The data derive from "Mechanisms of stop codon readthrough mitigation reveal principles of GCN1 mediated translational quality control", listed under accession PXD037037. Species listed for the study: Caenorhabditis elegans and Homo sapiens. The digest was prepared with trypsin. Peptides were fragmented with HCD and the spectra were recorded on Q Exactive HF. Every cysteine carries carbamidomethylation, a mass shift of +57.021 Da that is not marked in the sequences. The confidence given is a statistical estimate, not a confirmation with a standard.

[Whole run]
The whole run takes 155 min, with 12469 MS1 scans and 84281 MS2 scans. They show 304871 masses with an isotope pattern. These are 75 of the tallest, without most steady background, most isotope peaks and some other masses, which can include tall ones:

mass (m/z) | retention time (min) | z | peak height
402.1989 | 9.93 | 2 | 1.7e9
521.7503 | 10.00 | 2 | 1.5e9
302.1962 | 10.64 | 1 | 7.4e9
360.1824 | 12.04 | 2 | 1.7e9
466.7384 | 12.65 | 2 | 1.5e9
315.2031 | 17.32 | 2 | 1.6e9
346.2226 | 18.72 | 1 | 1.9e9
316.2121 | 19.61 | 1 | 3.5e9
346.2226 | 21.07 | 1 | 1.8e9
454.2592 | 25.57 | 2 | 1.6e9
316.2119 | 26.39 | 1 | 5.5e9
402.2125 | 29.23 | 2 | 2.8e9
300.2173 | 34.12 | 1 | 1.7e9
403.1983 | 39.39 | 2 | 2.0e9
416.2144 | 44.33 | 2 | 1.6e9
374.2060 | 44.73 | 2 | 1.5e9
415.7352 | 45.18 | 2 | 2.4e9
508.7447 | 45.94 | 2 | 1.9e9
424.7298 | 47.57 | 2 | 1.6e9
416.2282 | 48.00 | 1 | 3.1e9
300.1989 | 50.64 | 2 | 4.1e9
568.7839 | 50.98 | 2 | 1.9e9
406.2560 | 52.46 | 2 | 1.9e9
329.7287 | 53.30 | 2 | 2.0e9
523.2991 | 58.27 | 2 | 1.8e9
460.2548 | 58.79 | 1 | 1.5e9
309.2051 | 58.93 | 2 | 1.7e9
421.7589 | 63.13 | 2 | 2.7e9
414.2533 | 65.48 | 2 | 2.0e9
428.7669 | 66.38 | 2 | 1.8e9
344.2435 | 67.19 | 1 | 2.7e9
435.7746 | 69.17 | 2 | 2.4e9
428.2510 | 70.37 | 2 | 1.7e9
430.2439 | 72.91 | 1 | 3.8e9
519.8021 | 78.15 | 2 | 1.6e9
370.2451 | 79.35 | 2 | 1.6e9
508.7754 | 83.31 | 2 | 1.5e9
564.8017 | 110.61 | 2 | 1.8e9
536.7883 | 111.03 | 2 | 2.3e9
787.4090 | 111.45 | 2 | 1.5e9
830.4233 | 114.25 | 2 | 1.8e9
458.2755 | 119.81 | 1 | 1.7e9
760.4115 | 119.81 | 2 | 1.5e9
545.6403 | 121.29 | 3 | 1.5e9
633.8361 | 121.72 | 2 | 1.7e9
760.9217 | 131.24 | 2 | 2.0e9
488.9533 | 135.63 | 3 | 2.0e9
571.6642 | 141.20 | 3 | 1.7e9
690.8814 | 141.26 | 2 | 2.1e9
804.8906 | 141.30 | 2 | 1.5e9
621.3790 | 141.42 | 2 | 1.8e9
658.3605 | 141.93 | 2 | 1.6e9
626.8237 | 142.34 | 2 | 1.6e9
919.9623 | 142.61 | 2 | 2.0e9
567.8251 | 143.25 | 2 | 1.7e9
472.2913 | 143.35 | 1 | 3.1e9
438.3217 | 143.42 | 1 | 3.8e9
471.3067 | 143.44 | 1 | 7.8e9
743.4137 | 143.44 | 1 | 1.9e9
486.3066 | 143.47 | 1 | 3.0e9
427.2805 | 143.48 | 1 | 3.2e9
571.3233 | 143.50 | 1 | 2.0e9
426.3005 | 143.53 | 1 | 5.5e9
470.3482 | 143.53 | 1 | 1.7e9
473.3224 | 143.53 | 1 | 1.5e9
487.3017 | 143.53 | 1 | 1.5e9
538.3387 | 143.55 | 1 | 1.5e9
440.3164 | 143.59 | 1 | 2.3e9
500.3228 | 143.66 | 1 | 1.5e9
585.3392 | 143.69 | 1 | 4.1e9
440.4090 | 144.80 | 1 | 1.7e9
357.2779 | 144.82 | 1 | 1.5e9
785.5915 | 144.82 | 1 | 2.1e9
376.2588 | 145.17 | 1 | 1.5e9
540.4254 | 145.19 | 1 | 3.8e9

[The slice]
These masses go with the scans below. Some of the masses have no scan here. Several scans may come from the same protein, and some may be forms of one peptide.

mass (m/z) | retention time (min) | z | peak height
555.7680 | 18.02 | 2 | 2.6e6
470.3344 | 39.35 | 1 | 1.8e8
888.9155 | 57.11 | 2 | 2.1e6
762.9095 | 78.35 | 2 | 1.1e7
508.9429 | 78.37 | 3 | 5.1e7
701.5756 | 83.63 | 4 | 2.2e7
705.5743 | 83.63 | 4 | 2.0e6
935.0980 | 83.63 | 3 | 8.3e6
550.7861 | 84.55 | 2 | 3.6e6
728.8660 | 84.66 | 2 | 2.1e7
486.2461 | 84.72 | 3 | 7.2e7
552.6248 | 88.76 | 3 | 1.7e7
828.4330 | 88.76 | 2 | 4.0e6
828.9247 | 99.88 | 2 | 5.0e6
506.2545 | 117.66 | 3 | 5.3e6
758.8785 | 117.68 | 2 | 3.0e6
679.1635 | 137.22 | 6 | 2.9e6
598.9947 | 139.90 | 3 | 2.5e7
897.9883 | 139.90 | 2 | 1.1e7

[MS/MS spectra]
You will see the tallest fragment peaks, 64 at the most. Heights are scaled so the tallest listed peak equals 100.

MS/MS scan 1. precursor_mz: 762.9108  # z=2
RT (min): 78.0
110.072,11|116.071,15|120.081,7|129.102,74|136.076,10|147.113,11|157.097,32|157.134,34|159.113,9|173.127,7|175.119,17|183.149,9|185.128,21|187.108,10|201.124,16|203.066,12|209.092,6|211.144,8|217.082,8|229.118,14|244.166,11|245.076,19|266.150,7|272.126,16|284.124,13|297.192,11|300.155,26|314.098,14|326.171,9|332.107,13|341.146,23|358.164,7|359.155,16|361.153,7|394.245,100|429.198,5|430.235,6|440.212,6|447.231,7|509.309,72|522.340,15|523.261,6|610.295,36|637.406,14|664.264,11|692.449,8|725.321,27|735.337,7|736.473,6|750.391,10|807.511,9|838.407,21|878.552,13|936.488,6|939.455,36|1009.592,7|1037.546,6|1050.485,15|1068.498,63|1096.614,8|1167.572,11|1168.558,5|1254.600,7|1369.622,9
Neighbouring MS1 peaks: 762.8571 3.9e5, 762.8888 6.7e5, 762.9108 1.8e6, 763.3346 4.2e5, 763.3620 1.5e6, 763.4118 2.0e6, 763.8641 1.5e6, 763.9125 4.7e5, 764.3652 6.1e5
Possible sequences:
  ALDESMAAVKPPAKP (99%)
What each peak is: y1 = 116.071, y2 = 244.166, y5 = 509.309, y6 = 637.406, y7 = 736.473, y8 = 807.511, y9 = 878.552, y10 = 1009.592, y11 = 1096.614, b2 = 185.128, b3 = 300.155, b4 = 429.198, y3-H2O = 297.192, y4-H2O = 394.245, a2 = 157.134, internal PPA = 266.150, internal DES-H2O = 314.098, internal DES = 332.107, internal LDE = 358.164, internal SMAA = 361.153

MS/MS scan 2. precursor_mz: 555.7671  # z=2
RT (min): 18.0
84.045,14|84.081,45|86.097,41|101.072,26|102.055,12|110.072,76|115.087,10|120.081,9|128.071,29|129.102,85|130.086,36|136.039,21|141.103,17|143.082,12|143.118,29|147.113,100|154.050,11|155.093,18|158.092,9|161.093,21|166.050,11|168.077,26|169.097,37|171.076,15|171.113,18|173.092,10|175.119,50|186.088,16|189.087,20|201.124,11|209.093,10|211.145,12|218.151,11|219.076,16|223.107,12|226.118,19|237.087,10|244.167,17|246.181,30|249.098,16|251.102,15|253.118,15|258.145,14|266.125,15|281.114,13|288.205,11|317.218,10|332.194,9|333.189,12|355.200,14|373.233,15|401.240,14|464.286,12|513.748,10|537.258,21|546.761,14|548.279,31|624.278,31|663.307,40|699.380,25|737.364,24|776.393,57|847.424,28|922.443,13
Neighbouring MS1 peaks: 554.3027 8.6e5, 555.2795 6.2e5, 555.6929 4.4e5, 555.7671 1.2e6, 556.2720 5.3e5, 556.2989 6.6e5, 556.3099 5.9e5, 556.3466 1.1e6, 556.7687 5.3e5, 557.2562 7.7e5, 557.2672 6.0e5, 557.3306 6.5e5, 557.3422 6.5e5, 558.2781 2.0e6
Possible sequences:
  TSGQLSCTTR (90%)
What each peak is: y1 = 175.119, y5 = 624.278, y6 = 737.364, y8 = 922.443, b2 = 189.087, y1-NH3 = 158.092, b2-H2O = 171.076, a2 = 161.093, prec-H2O^2+ = 546.761, Imm-Q-NH3 = 84.045, Imm-L/I = 86.097, Imm-Q = 101.072

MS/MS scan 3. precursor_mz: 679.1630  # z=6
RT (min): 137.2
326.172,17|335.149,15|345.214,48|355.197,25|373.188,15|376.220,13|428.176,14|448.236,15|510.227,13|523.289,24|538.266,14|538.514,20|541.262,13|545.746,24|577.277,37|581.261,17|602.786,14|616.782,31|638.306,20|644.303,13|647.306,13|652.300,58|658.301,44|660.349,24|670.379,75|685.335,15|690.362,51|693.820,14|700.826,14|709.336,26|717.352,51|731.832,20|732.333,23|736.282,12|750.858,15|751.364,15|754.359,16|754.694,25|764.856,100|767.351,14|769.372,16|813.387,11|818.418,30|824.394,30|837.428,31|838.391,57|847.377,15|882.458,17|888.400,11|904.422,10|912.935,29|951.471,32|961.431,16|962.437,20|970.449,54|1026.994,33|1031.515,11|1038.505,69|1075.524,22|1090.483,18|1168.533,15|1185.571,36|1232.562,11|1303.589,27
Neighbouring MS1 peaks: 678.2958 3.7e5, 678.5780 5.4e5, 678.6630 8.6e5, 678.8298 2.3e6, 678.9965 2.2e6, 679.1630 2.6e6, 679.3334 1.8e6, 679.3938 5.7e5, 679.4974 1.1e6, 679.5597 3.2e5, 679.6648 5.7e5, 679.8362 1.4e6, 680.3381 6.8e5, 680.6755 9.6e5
Possible sequences:
  AAAPEKPDAEHDAPQFIEPLDSIDRMEFQSAHFQTK with an M+3 precursor (90%)
What each peak is: y3 = 376.220, y4 = 523.289, y5 = 660.349, y7 = 818.418, y15^2+ = 912.935, y16^2+ = 970.449, y16^3+ = 647.306, y17^2+ = 1026.994, y18^2+ = 1075.524, y18^3+ = 717.352, b12 = 1232.562, b12^2+ = 616.782, b13 = 1303.589, b13^2+ = 652.300, b14^2+ = 700.826, b15^2+ = 764.856, b16^2+ = 838.391, y9-H2O^2+ = 538.266, y10-H2O^2+ = 602.786, y15-NH3^2+ = 904.422, internal PLD = 326.172, internal PEK = 355.197, internal PQF = 373.188

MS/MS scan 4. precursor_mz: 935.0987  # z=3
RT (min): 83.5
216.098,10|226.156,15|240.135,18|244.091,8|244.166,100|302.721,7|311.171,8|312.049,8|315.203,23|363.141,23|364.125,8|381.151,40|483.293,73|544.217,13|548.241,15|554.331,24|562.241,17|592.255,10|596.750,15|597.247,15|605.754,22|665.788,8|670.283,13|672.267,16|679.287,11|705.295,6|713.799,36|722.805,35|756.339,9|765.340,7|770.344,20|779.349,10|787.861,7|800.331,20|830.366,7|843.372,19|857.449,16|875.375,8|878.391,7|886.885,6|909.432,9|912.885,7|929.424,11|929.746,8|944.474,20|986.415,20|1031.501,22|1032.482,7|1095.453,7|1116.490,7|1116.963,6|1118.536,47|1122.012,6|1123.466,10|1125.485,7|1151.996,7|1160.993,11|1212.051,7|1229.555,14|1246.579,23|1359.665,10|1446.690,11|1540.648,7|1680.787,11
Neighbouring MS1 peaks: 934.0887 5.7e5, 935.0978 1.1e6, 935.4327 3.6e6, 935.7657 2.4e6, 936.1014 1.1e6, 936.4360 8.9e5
Possible sequences:
  NEHYQQWHSFSLQSSSSSEAPAAPK (99%)
What each peak is: y2 = 244.166, y3 = 315.203, y5 = 483.293, y6 = 554.331, y9 = 857.449, y10 = 944.474, y11 = 1031.501, y12 = 1118.536, y13 = 1246.579, y14 = 1359.665, y15 = 1446.690, y17 = 1680.787, y18^2+ = 909.432, y22^2+ = 1212.051, b2 = 244.091, b3 = 381.151, b4 = 544.217, b5 = 672.267, b6 = 800.331, b7 = 986.415, b8 = 1123.466, b8^2+ = 562.241, b9^2+ = 605.754, b10^2+ = 679.287, b11^2+ = 722.805, b12^2+ = 779.349, b13^2+ = 843.372, b14^2+ = 886.885, b19^2+ = 1125.485, b20^2+ = 1160.993, y2-H2O = 226.156, y13-NH3 = 1229.555, y21-NH3^2+ = 1122.012, b3-H2O = 363.141, b3-NH3 = 364.125, b9-H2O^2+ = 596.750, b9-NH3^2+ = 597.247, b10-H2O^2+ = 670.283, b11-H2O^2+ = 713.799, b12-NH3 = 1540.648, b12-H2O^2+ = 770.344, b14-NH3^2+ = 878.391, b19-H2O^2+ = 1116.490, b19-NH3^2+ = 1116.963, b20-H2O^2+ = 1151.996, a2 = 216.098, prec-NH3^3+ = 929.424, internal APA = 240.135, internal APAA = 311.171

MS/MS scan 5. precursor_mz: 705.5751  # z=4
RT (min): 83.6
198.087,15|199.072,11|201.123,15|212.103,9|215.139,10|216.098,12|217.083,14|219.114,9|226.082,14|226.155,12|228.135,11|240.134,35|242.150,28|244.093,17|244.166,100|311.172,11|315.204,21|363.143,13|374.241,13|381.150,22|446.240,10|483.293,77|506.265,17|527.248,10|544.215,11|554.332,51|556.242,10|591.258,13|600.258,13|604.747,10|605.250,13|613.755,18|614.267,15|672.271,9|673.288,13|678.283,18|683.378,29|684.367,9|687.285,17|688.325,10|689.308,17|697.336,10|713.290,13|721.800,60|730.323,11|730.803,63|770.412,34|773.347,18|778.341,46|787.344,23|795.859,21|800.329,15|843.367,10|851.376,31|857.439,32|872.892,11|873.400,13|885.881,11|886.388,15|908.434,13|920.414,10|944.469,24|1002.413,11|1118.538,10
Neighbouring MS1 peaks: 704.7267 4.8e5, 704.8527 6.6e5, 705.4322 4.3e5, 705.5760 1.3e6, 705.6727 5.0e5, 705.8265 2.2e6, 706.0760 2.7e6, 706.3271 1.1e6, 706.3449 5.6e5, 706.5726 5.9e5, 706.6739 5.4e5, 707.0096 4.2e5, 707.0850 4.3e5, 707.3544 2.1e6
Against scan 4, this peptide measures about 16.00 Da heavier. Shared peaks include scan 4's b6, y2, y3, y5, y6, y9, y10 and y12. Shifted by that mass, divided by the ion's charge: scan 4's b7 to 1002.413, b9^2+ to 613.755, b10^2+ to 687.285, b11^2+ to 730.803, b12^2+ to 787.344.
Possible sequences:
  NEHYQQW[+15.9949]HSFSLQSSSSSEAPAAPK (85%)
What each peak is: y2 = 244.166, y3 = 315.204, y5 = 483.293, y5^2+ = 242.150, y6 = 554.332, y7 = 683.378, y8 = 770.412, y9 = 857.439, y10 = 944.469, y12 = 1118.538, b2 = 244.093, b3 = 381.150, b4 = 544.215, b5 = 672.271, b6 = 800.329, b7 = 1002.413, b9^2+ = 613.755, b10^2+ = 687.285, b11^2+ = 730.803, b12^2+ = 787.344, b13^2+ = 851.376, y2-H2O = 226.155, b2-H2O = 226.082, b3-H2O = 363.143, b9-H2O^2+ = 604.747, b10-H2O^2+ = 678.283, b11-H2O^2+ = 721.800, b12-H2O^2+ = 778.341, b14-H2O^2+ = 885.881, b14-NH3^2+ = 886.388, a2 = 216.098, internal SE-H2O = 199.072, internal SL = 201.123, internal SE = 217.083, internal APA = 240.134, internal APAA = 311.172, b9-H2O^2+ 13C = 605.250

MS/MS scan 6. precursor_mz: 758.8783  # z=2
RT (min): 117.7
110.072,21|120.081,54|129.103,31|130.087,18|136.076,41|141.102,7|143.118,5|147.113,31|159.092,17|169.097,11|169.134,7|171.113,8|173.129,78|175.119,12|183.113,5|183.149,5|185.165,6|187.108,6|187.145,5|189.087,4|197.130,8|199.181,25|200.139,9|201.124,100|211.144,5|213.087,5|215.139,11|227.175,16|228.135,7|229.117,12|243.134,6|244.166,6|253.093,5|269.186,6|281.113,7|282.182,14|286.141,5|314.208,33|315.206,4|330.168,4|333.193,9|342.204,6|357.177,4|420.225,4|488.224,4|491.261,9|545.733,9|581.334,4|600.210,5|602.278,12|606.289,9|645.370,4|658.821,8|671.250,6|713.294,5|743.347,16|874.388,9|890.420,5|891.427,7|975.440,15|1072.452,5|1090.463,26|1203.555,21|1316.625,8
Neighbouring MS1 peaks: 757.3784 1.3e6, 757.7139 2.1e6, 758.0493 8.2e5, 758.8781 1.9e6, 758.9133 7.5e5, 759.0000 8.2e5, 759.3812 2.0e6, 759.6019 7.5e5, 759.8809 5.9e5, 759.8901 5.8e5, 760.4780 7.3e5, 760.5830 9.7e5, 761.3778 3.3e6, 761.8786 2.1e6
Possible sequences:
  SLLLDTMHDASWK (99%)
What each peak is: y1 = 147.113, y2 = 333.193, y3 = 420.225, y4 = 491.261, y5 = 606.289, y6 = 743.347, y7 = 874.388, y8 = 975.440, y8^2+ = 488.224, y9 = 1090.463, y9^2+ = 545.733, y10 = 1203.555, y10^2+ = 602.278, y11 = 1316.625, y11^2+ = 658.821, b2 = 201.124, b3 = 314.208, y1-H2O = 129.103, y1-NH3 = 130.087, y9-H2O = 1072.452, b2-H2O = 183.113, a2 = 173.129, internal LL-CO = 199.181, internal LL = 227.175, internal LD = 229.117, internal HD = 253.093, internal LDT = 330.168, internal LLD = 342.204, Imm-H = 110.072, Imm-W = 159.092

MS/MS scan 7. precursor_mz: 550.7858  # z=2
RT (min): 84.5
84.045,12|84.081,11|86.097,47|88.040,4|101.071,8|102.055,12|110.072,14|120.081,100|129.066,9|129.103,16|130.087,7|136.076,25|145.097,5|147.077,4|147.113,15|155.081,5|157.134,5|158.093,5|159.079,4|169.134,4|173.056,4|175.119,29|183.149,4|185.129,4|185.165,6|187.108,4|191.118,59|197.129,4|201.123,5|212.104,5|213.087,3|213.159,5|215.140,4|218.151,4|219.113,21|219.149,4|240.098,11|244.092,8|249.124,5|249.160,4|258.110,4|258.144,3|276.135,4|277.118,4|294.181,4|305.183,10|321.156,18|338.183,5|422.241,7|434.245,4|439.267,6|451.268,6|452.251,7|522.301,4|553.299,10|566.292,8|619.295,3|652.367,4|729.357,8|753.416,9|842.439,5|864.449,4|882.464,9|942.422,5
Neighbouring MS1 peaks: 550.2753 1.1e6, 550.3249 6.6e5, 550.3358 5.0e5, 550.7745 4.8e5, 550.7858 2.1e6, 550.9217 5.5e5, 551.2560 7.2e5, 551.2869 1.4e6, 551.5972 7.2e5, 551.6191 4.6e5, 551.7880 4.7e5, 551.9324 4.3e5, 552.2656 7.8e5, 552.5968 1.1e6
Possible sequences:
  AFETVTFSAK (99%)
What each peak is: y1 = 147.113, y2 = 218.151, y3 = 305.183, y4 = 452.251, y5 = 553.299, y6 = 652.367, y7 = 753.416, y8 = 882.464, b2 = 219.113, y1-H2O = 129.103, y1-NH3 = 130.087, y2-NH3 = 201.123, y4-H2O = 434.245, y8-H2O = 864.449, a2 = 191.118, internal SA = 159.079, internal TF = 249.124, internal FE = 277.118, Imm-E-H2O = 84.045, Imm-K-NH3 = 84.081, Imm-E = 102.055, Imm-F = 120.081

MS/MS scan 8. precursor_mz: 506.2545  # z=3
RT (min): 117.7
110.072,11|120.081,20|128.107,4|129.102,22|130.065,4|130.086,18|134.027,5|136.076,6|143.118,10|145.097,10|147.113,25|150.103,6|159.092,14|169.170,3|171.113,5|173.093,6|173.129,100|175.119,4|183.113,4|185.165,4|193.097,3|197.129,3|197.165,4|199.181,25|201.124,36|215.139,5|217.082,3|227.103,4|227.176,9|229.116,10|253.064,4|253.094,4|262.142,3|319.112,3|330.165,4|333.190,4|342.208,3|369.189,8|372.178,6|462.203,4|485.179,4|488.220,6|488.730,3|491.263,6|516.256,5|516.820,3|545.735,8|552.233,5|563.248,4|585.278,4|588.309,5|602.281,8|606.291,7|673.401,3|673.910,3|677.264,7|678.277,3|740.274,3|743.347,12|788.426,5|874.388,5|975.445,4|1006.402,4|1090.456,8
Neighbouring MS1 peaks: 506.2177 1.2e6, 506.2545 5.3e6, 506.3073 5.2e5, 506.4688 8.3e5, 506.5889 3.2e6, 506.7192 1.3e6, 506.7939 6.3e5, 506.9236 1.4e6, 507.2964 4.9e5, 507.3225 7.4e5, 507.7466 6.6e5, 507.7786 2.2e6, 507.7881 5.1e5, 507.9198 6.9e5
The same neutral mass as scan 6, at another charge and at about the same time. The peaks in common include scan 6's y5, y6, y7, y8, y8^2+, y9, y9^2+ and y10^2+.
Possible sequences:
  SLLLDTMHDASWK (99%)
What each peak is: y1 = 147.113, y2 = 333.190, y4 = 491.263, y5 = 606.291, y6 = 743.347, y6^2+ = 372.178, y7 = 874.388, y8 = 975.445, y8^2+ = 488.220, y9 = 1090.456, y9^2+ = 545.735, y10^2+ = 602.281, b2 = 201.124, y1-H2O = 129.102, y1-NH3 = 130.086, b2-H2O = 183.113, a2 = 173.129, internal LL-CO = 199.181, internal DT = 217.082, internal LL = 227.176, internal LD = 229.116, internal HD = 253.094, internal LDT = 330.165, internal DTMH = 485.179, Imm-H = 110.072, Imm-W = 159.092

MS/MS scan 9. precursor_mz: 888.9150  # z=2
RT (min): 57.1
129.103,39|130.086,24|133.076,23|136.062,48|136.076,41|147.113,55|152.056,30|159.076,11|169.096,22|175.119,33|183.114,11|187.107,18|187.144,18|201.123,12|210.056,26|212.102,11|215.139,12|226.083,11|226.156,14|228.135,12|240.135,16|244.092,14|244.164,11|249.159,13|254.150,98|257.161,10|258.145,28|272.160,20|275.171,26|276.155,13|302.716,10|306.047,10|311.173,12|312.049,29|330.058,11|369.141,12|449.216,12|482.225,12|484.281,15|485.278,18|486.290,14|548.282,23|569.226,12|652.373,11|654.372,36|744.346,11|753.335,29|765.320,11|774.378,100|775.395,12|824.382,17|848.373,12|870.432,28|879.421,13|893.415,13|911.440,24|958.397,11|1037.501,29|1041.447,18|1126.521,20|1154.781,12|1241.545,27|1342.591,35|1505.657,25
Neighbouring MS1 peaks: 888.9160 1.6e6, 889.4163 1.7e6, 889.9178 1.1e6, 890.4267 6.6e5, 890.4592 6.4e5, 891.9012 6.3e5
Possible sequences:
  GTIYTDSQHPESWQK (99%)
What each peak is: y1 = 147.113, y2 = 275.171, y4 = 548.282, y6 = 774.378, y7 = 911.440, y9 = 1126.521, y10 = 1241.545, y11 = 1342.591, y12 = 1505.657, y12^2+ = 753.335, b2 = 159.076, b3 = 272.160, y1-H2O = 129.103, y1-NH3 = 130.086, y2-H2O = 257.161, y2-NH3 = 258.145, b3-H2O = 254.150, b8-H2O = 848.373, a3 = 244.164, internal TI-CO = 187.144, internal TI = 215.139, Imm-Y = 136.076

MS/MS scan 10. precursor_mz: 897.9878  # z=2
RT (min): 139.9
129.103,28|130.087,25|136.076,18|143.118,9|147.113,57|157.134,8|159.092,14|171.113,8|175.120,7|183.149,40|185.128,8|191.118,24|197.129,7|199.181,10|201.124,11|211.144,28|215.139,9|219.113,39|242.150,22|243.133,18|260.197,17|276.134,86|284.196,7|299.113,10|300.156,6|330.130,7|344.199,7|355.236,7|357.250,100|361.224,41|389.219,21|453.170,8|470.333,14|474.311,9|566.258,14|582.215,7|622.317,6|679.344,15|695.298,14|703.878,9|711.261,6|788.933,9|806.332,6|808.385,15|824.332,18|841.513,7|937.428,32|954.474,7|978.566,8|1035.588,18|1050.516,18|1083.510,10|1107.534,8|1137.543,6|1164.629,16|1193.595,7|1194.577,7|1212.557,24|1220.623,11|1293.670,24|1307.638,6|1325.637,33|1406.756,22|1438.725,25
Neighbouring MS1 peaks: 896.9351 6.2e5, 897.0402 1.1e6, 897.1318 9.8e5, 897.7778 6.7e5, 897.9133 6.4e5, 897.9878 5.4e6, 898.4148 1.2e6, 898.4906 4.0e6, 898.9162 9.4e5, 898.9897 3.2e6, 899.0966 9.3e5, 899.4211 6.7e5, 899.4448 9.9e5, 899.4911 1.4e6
Possible sequences:
  FAGLLEEGHEELLPIK (99%)
What each peak is: y1 = 147.113, y2 = 260.197, y3 = 357.250, y4 = 470.333, y8 = 978.566, y9 = 1035.588, y10 = 1164.629, y11 = 1293.670, y12 = 1406.756, y12^2+ = 703.878, y14^2+ = 788.933, b2 = 219.113, b3 = 276.134, b4 = 389.219, b9 = 954.474, b10 = 1083.510, b11 = 1212.557, b12 = 1325.637, b13 = 1438.725, y1-H2O = 129.103, y1-NH3 = 130.087, b12-H2O = 1307.638, a2 = 191.118, a4 = 361.224, internal GL-CO = 143.118, internal GL = 171.113, internal LP-CO = 183.149, internal LP = 211.144, internal LE-CO = 215.139, internal AGL = 242.150, internal LE = 243.133, internal GLL = 284.196, internal AGLL = 355.236, internal EEGH = 453.170

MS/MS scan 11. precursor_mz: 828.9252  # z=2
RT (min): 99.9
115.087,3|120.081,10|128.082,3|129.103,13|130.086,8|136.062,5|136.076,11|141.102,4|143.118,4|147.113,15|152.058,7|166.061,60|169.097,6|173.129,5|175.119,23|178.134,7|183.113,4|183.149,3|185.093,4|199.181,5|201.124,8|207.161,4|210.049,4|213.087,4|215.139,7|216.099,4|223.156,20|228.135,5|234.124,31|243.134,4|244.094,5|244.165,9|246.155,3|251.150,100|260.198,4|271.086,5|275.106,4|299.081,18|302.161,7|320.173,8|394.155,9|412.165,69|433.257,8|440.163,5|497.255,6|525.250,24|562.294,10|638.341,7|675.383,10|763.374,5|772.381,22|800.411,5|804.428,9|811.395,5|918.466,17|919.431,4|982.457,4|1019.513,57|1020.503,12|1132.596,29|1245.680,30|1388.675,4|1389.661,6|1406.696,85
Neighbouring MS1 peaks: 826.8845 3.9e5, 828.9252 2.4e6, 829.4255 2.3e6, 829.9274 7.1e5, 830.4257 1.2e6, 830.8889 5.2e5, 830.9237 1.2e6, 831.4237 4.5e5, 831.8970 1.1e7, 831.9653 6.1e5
Possible sequences: none found

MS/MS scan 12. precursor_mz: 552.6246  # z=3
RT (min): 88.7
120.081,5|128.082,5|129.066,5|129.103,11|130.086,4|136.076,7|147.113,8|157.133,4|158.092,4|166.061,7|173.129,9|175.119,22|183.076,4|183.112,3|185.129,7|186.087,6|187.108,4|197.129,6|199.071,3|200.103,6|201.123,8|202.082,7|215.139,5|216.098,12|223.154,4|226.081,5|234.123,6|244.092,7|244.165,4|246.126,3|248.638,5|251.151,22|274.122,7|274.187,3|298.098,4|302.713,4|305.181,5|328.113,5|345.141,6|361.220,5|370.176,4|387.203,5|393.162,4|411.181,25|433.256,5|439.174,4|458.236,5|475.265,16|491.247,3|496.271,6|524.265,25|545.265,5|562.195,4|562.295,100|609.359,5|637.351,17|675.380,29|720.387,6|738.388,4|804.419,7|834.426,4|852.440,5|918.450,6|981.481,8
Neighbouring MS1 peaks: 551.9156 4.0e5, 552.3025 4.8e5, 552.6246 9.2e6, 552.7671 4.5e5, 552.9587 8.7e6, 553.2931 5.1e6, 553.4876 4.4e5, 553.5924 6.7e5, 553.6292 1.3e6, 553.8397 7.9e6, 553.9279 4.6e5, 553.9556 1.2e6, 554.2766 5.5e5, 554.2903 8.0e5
Possible sequences:
  IHCLITNEISNSVR (99%)
What each peak is: y1 = 175.119, y2 = 274.187, y3 = 361.220, y4 = 475.265, y5 = 562.295, y6 = 675.380, y7 = 804.419, b2 = 251.151, b3 = 411.181, b4 = 524.265, b5 = 637.351, b7 = 852.440, b8 = 981.481, b8^2+ = 491.247, y1-NH3 = 158.092, y4-NH3 = 458.236, y5-NH3 = 545.265, b6-H2O = 720.387, b7-H2O = 834.426, a2 = 223.154, a4 = 496.271, a5 = 609.359, internal IS-CO = 173.129, internal IS-H2O = 183.112, internal SV = 187.108, internal IT-H2O = 197.129, internal IS = 201.123, internal SN = 202.082, internal IT = 215.139, internal TN = 216.098, internal NE-H2O = 226.081, internal NE = 244.092, internal CL-CO = 246.126, internal CL = 274.122, internal HC = 298.098, internal TNE = 345.141, internal CLI = 387.203

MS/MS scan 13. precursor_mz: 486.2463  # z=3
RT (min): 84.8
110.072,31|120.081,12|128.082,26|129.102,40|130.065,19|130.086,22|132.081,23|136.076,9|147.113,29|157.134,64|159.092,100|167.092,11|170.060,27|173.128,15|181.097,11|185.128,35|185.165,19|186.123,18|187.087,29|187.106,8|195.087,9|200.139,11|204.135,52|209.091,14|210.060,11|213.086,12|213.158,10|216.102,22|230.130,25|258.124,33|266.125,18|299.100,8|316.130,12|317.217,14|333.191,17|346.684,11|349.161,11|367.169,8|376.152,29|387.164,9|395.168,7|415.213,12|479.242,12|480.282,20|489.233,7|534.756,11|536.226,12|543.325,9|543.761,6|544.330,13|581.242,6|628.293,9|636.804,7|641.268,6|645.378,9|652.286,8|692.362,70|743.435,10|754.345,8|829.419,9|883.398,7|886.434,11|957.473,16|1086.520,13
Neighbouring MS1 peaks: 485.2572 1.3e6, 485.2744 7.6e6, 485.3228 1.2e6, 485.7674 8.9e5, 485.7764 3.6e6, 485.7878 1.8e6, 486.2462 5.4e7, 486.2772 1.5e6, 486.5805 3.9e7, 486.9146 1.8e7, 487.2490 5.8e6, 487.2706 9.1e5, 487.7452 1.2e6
Possible sequences:
  IAWEAGHPDYLGK (99%)
What each peak is: y1 = 147.113, y2 = 204.135, y3 = 317.217, y4 = 480.282, y6 = 692.362, y6^2+ = 346.684, y7 = 829.419, y7^2+ = 415.213, y8 = 886.434, y9 = 957.473, y9^2+ = 479.242, y10 = 1086.520, y10^2+ = 543.761, y11^2+ = 636.804, b2 = 185.128, y1-H2O = 129.102, y1-NH3 = 130.086, y2-H2O = 186.123, y2-NH3 = 187.106, y10-H2O^2+ = 534.756, y11-NH3^2+ = 628.293, a2 = 157.134, internal GH-CO = 167.092, internal GH = 195.087, internal PD = 213.086, internal AW-CO = 230.130, internal AW = 258.124, internal AGH = 266.125, internal WE = 316.130, internal PDY = 376.152, internal AWE = 387.164, internal EAGH = 395.168, internal PDYL = 489.233, Imm-H = 110.072, Imm-Y = 136.076, Imm-W = 159.092

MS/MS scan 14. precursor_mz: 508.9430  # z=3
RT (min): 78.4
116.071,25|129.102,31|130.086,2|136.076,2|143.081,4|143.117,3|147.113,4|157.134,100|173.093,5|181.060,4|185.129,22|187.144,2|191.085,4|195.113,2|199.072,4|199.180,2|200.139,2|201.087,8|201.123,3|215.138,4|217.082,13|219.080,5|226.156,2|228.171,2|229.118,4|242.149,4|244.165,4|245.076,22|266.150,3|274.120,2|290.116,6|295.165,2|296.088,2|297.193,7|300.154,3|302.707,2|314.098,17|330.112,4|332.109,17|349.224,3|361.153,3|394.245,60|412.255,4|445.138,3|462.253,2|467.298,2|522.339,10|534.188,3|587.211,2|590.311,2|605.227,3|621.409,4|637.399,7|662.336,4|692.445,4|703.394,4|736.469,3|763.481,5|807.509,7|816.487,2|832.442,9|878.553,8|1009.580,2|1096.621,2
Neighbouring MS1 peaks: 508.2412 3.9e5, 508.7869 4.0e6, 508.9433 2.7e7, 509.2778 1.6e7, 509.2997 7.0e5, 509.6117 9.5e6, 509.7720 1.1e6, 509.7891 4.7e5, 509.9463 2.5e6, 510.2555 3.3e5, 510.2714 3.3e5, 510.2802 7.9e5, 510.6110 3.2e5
The same neutral mass as scan 1, at another charge and at about the same time. Shared peaks include that scan's y1, y2, y6, y7, y8, y9, y10 and y11.
Possible sequences:
  ALDESMAAVKPPAKP (99%)
What each peak is: y1 = 116.071, y2 = 244.165, y4 = 412.255, y6 = 637.399, y7 = 736.469, y8 = 807.509, y9 = 878.553, y10 = 1009.580, y11 = 1096.621, b2 = 185.129, b3 = 300.154, y2-H2O = 226.156, y3-H2O = 297.193, y4-H2O = 394.245, y13-NH3^2+ = 662.336, a2 = 157.134, internal AAV = 242.149, internal PPA = 266.150, internal MAA = 274.120, internal SMA = 290.116, internal DES-H2O = 314.098, internal DES = 332.109, internal SMAA = 361.153

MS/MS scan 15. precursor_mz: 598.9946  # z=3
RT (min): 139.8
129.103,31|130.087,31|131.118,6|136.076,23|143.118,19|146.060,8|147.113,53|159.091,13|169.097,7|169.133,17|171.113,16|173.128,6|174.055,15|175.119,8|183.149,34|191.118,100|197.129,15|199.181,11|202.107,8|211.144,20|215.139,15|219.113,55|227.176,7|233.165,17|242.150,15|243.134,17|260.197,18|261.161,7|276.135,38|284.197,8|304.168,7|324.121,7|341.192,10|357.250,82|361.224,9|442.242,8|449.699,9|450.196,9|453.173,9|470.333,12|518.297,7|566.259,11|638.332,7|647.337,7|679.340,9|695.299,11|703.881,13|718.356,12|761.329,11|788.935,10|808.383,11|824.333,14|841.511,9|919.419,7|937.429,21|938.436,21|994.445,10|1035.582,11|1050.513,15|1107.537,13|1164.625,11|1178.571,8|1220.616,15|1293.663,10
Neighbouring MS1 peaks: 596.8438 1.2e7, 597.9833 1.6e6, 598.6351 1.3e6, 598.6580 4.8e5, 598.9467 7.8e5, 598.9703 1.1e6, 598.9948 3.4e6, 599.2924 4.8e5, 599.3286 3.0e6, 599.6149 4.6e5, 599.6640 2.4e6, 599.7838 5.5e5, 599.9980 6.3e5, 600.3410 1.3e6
The same neutral mass as scan 10, at another charge and at about the same time. Shared peaks include that scan's y2, y3, y4, y9, y10, y11, y12^2+ and y14^2+.
Possible sequences:
  FAGLLEEGHEELLPIK (99%)
What each peak is: y1 = 147.113, y2 = 260.197, y3 = 357.250, y4 = 470.333, y7 = 841.511, y9 = 1035.582, y9^2+ = 518.297, y10 = 1164.625, y11 = 1293.663, y11^2+ = 647.337, y12^2+ = 703.881, y14^2+ = 788.935, b2 = 219.113, b3 = 276.135, y1-H2O = 129.103, y1-NH3 = 130.087, y11-H2O^2+ = 638.332, a2 = 191.118, internal GL-CO = 143.118, internal GL = 171.113, internal LP-CO = 183.149, internal LL-CO = 199.181, internal LP = 211.144, internal LE-CO = 215.139, internal LL = 227.176, internal AGL = 242.150, internal LE = 243.134, internal GLL = 284.197, internal EEGH = 453.173

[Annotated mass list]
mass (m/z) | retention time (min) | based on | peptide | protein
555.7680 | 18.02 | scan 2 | TSGQLSCTTR | ketn-1
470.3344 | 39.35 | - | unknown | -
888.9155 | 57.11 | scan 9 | GTIYTDSQHPESWQK | ketn-1
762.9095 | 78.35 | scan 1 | ALDESMAAVKPPAKP | gyg-2
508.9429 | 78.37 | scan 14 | ALDESMAAVKPPAKP | gyg-2
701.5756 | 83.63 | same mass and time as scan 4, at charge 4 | NEHYQQWHSFSLQSSSSSEAPAAPK | gyg-2
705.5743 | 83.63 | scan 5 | NEHYQQW[+15.9949]HSFSLQSSSSSEAPAAPK | gyg-2
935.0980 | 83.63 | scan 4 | NEHYQQWHSFSLQSSSSSEAPAAPK | gyg-2
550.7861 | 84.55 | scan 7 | AFETVTFSAK | ketn-1
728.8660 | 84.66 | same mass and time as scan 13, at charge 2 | IAWEAGHPDYLGK | gyg-2
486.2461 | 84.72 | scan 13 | IAWEAGHPDYLGK | gyg-2
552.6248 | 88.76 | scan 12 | IHCLITNEISNSVR | gyg-2
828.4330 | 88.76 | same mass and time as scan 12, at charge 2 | IHCLITNEISNSVR | gyg-2
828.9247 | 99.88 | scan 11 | unknown | -
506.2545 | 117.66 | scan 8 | SLLLDTMHDASWK | ketn-1
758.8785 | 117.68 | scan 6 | SLLLDTMHDASWK | ketn-1
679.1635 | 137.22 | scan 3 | AAAPEKPDAEHDAPQFIEPLDSIDRMEFQSAHFQTK with an M+3 precursor | ketn-1
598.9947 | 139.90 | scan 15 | FAGLLEEGHEELLPIK | C37H5.5
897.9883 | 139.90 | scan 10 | FAGLLEEGHEELLPIK | C37H5.5

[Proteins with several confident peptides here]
- Scans 1, 4, 5, 12, 13 and 14: 4 peptides of glycogenin glucosyltransferase (gyg-2, O45819). These scans cover residues 34-47, 231-255, 265-277 and 286-300 of its 300 residues.
- Scans 2, 3, 6, 7, 8 and 9: 5 peptides of Kettin homolog (ketn-1, V6CLP5). These scans cover residues 719-728, 2223-2235, 2355-2369, 2378-2413 and 2608-2617 of its 4963 residues.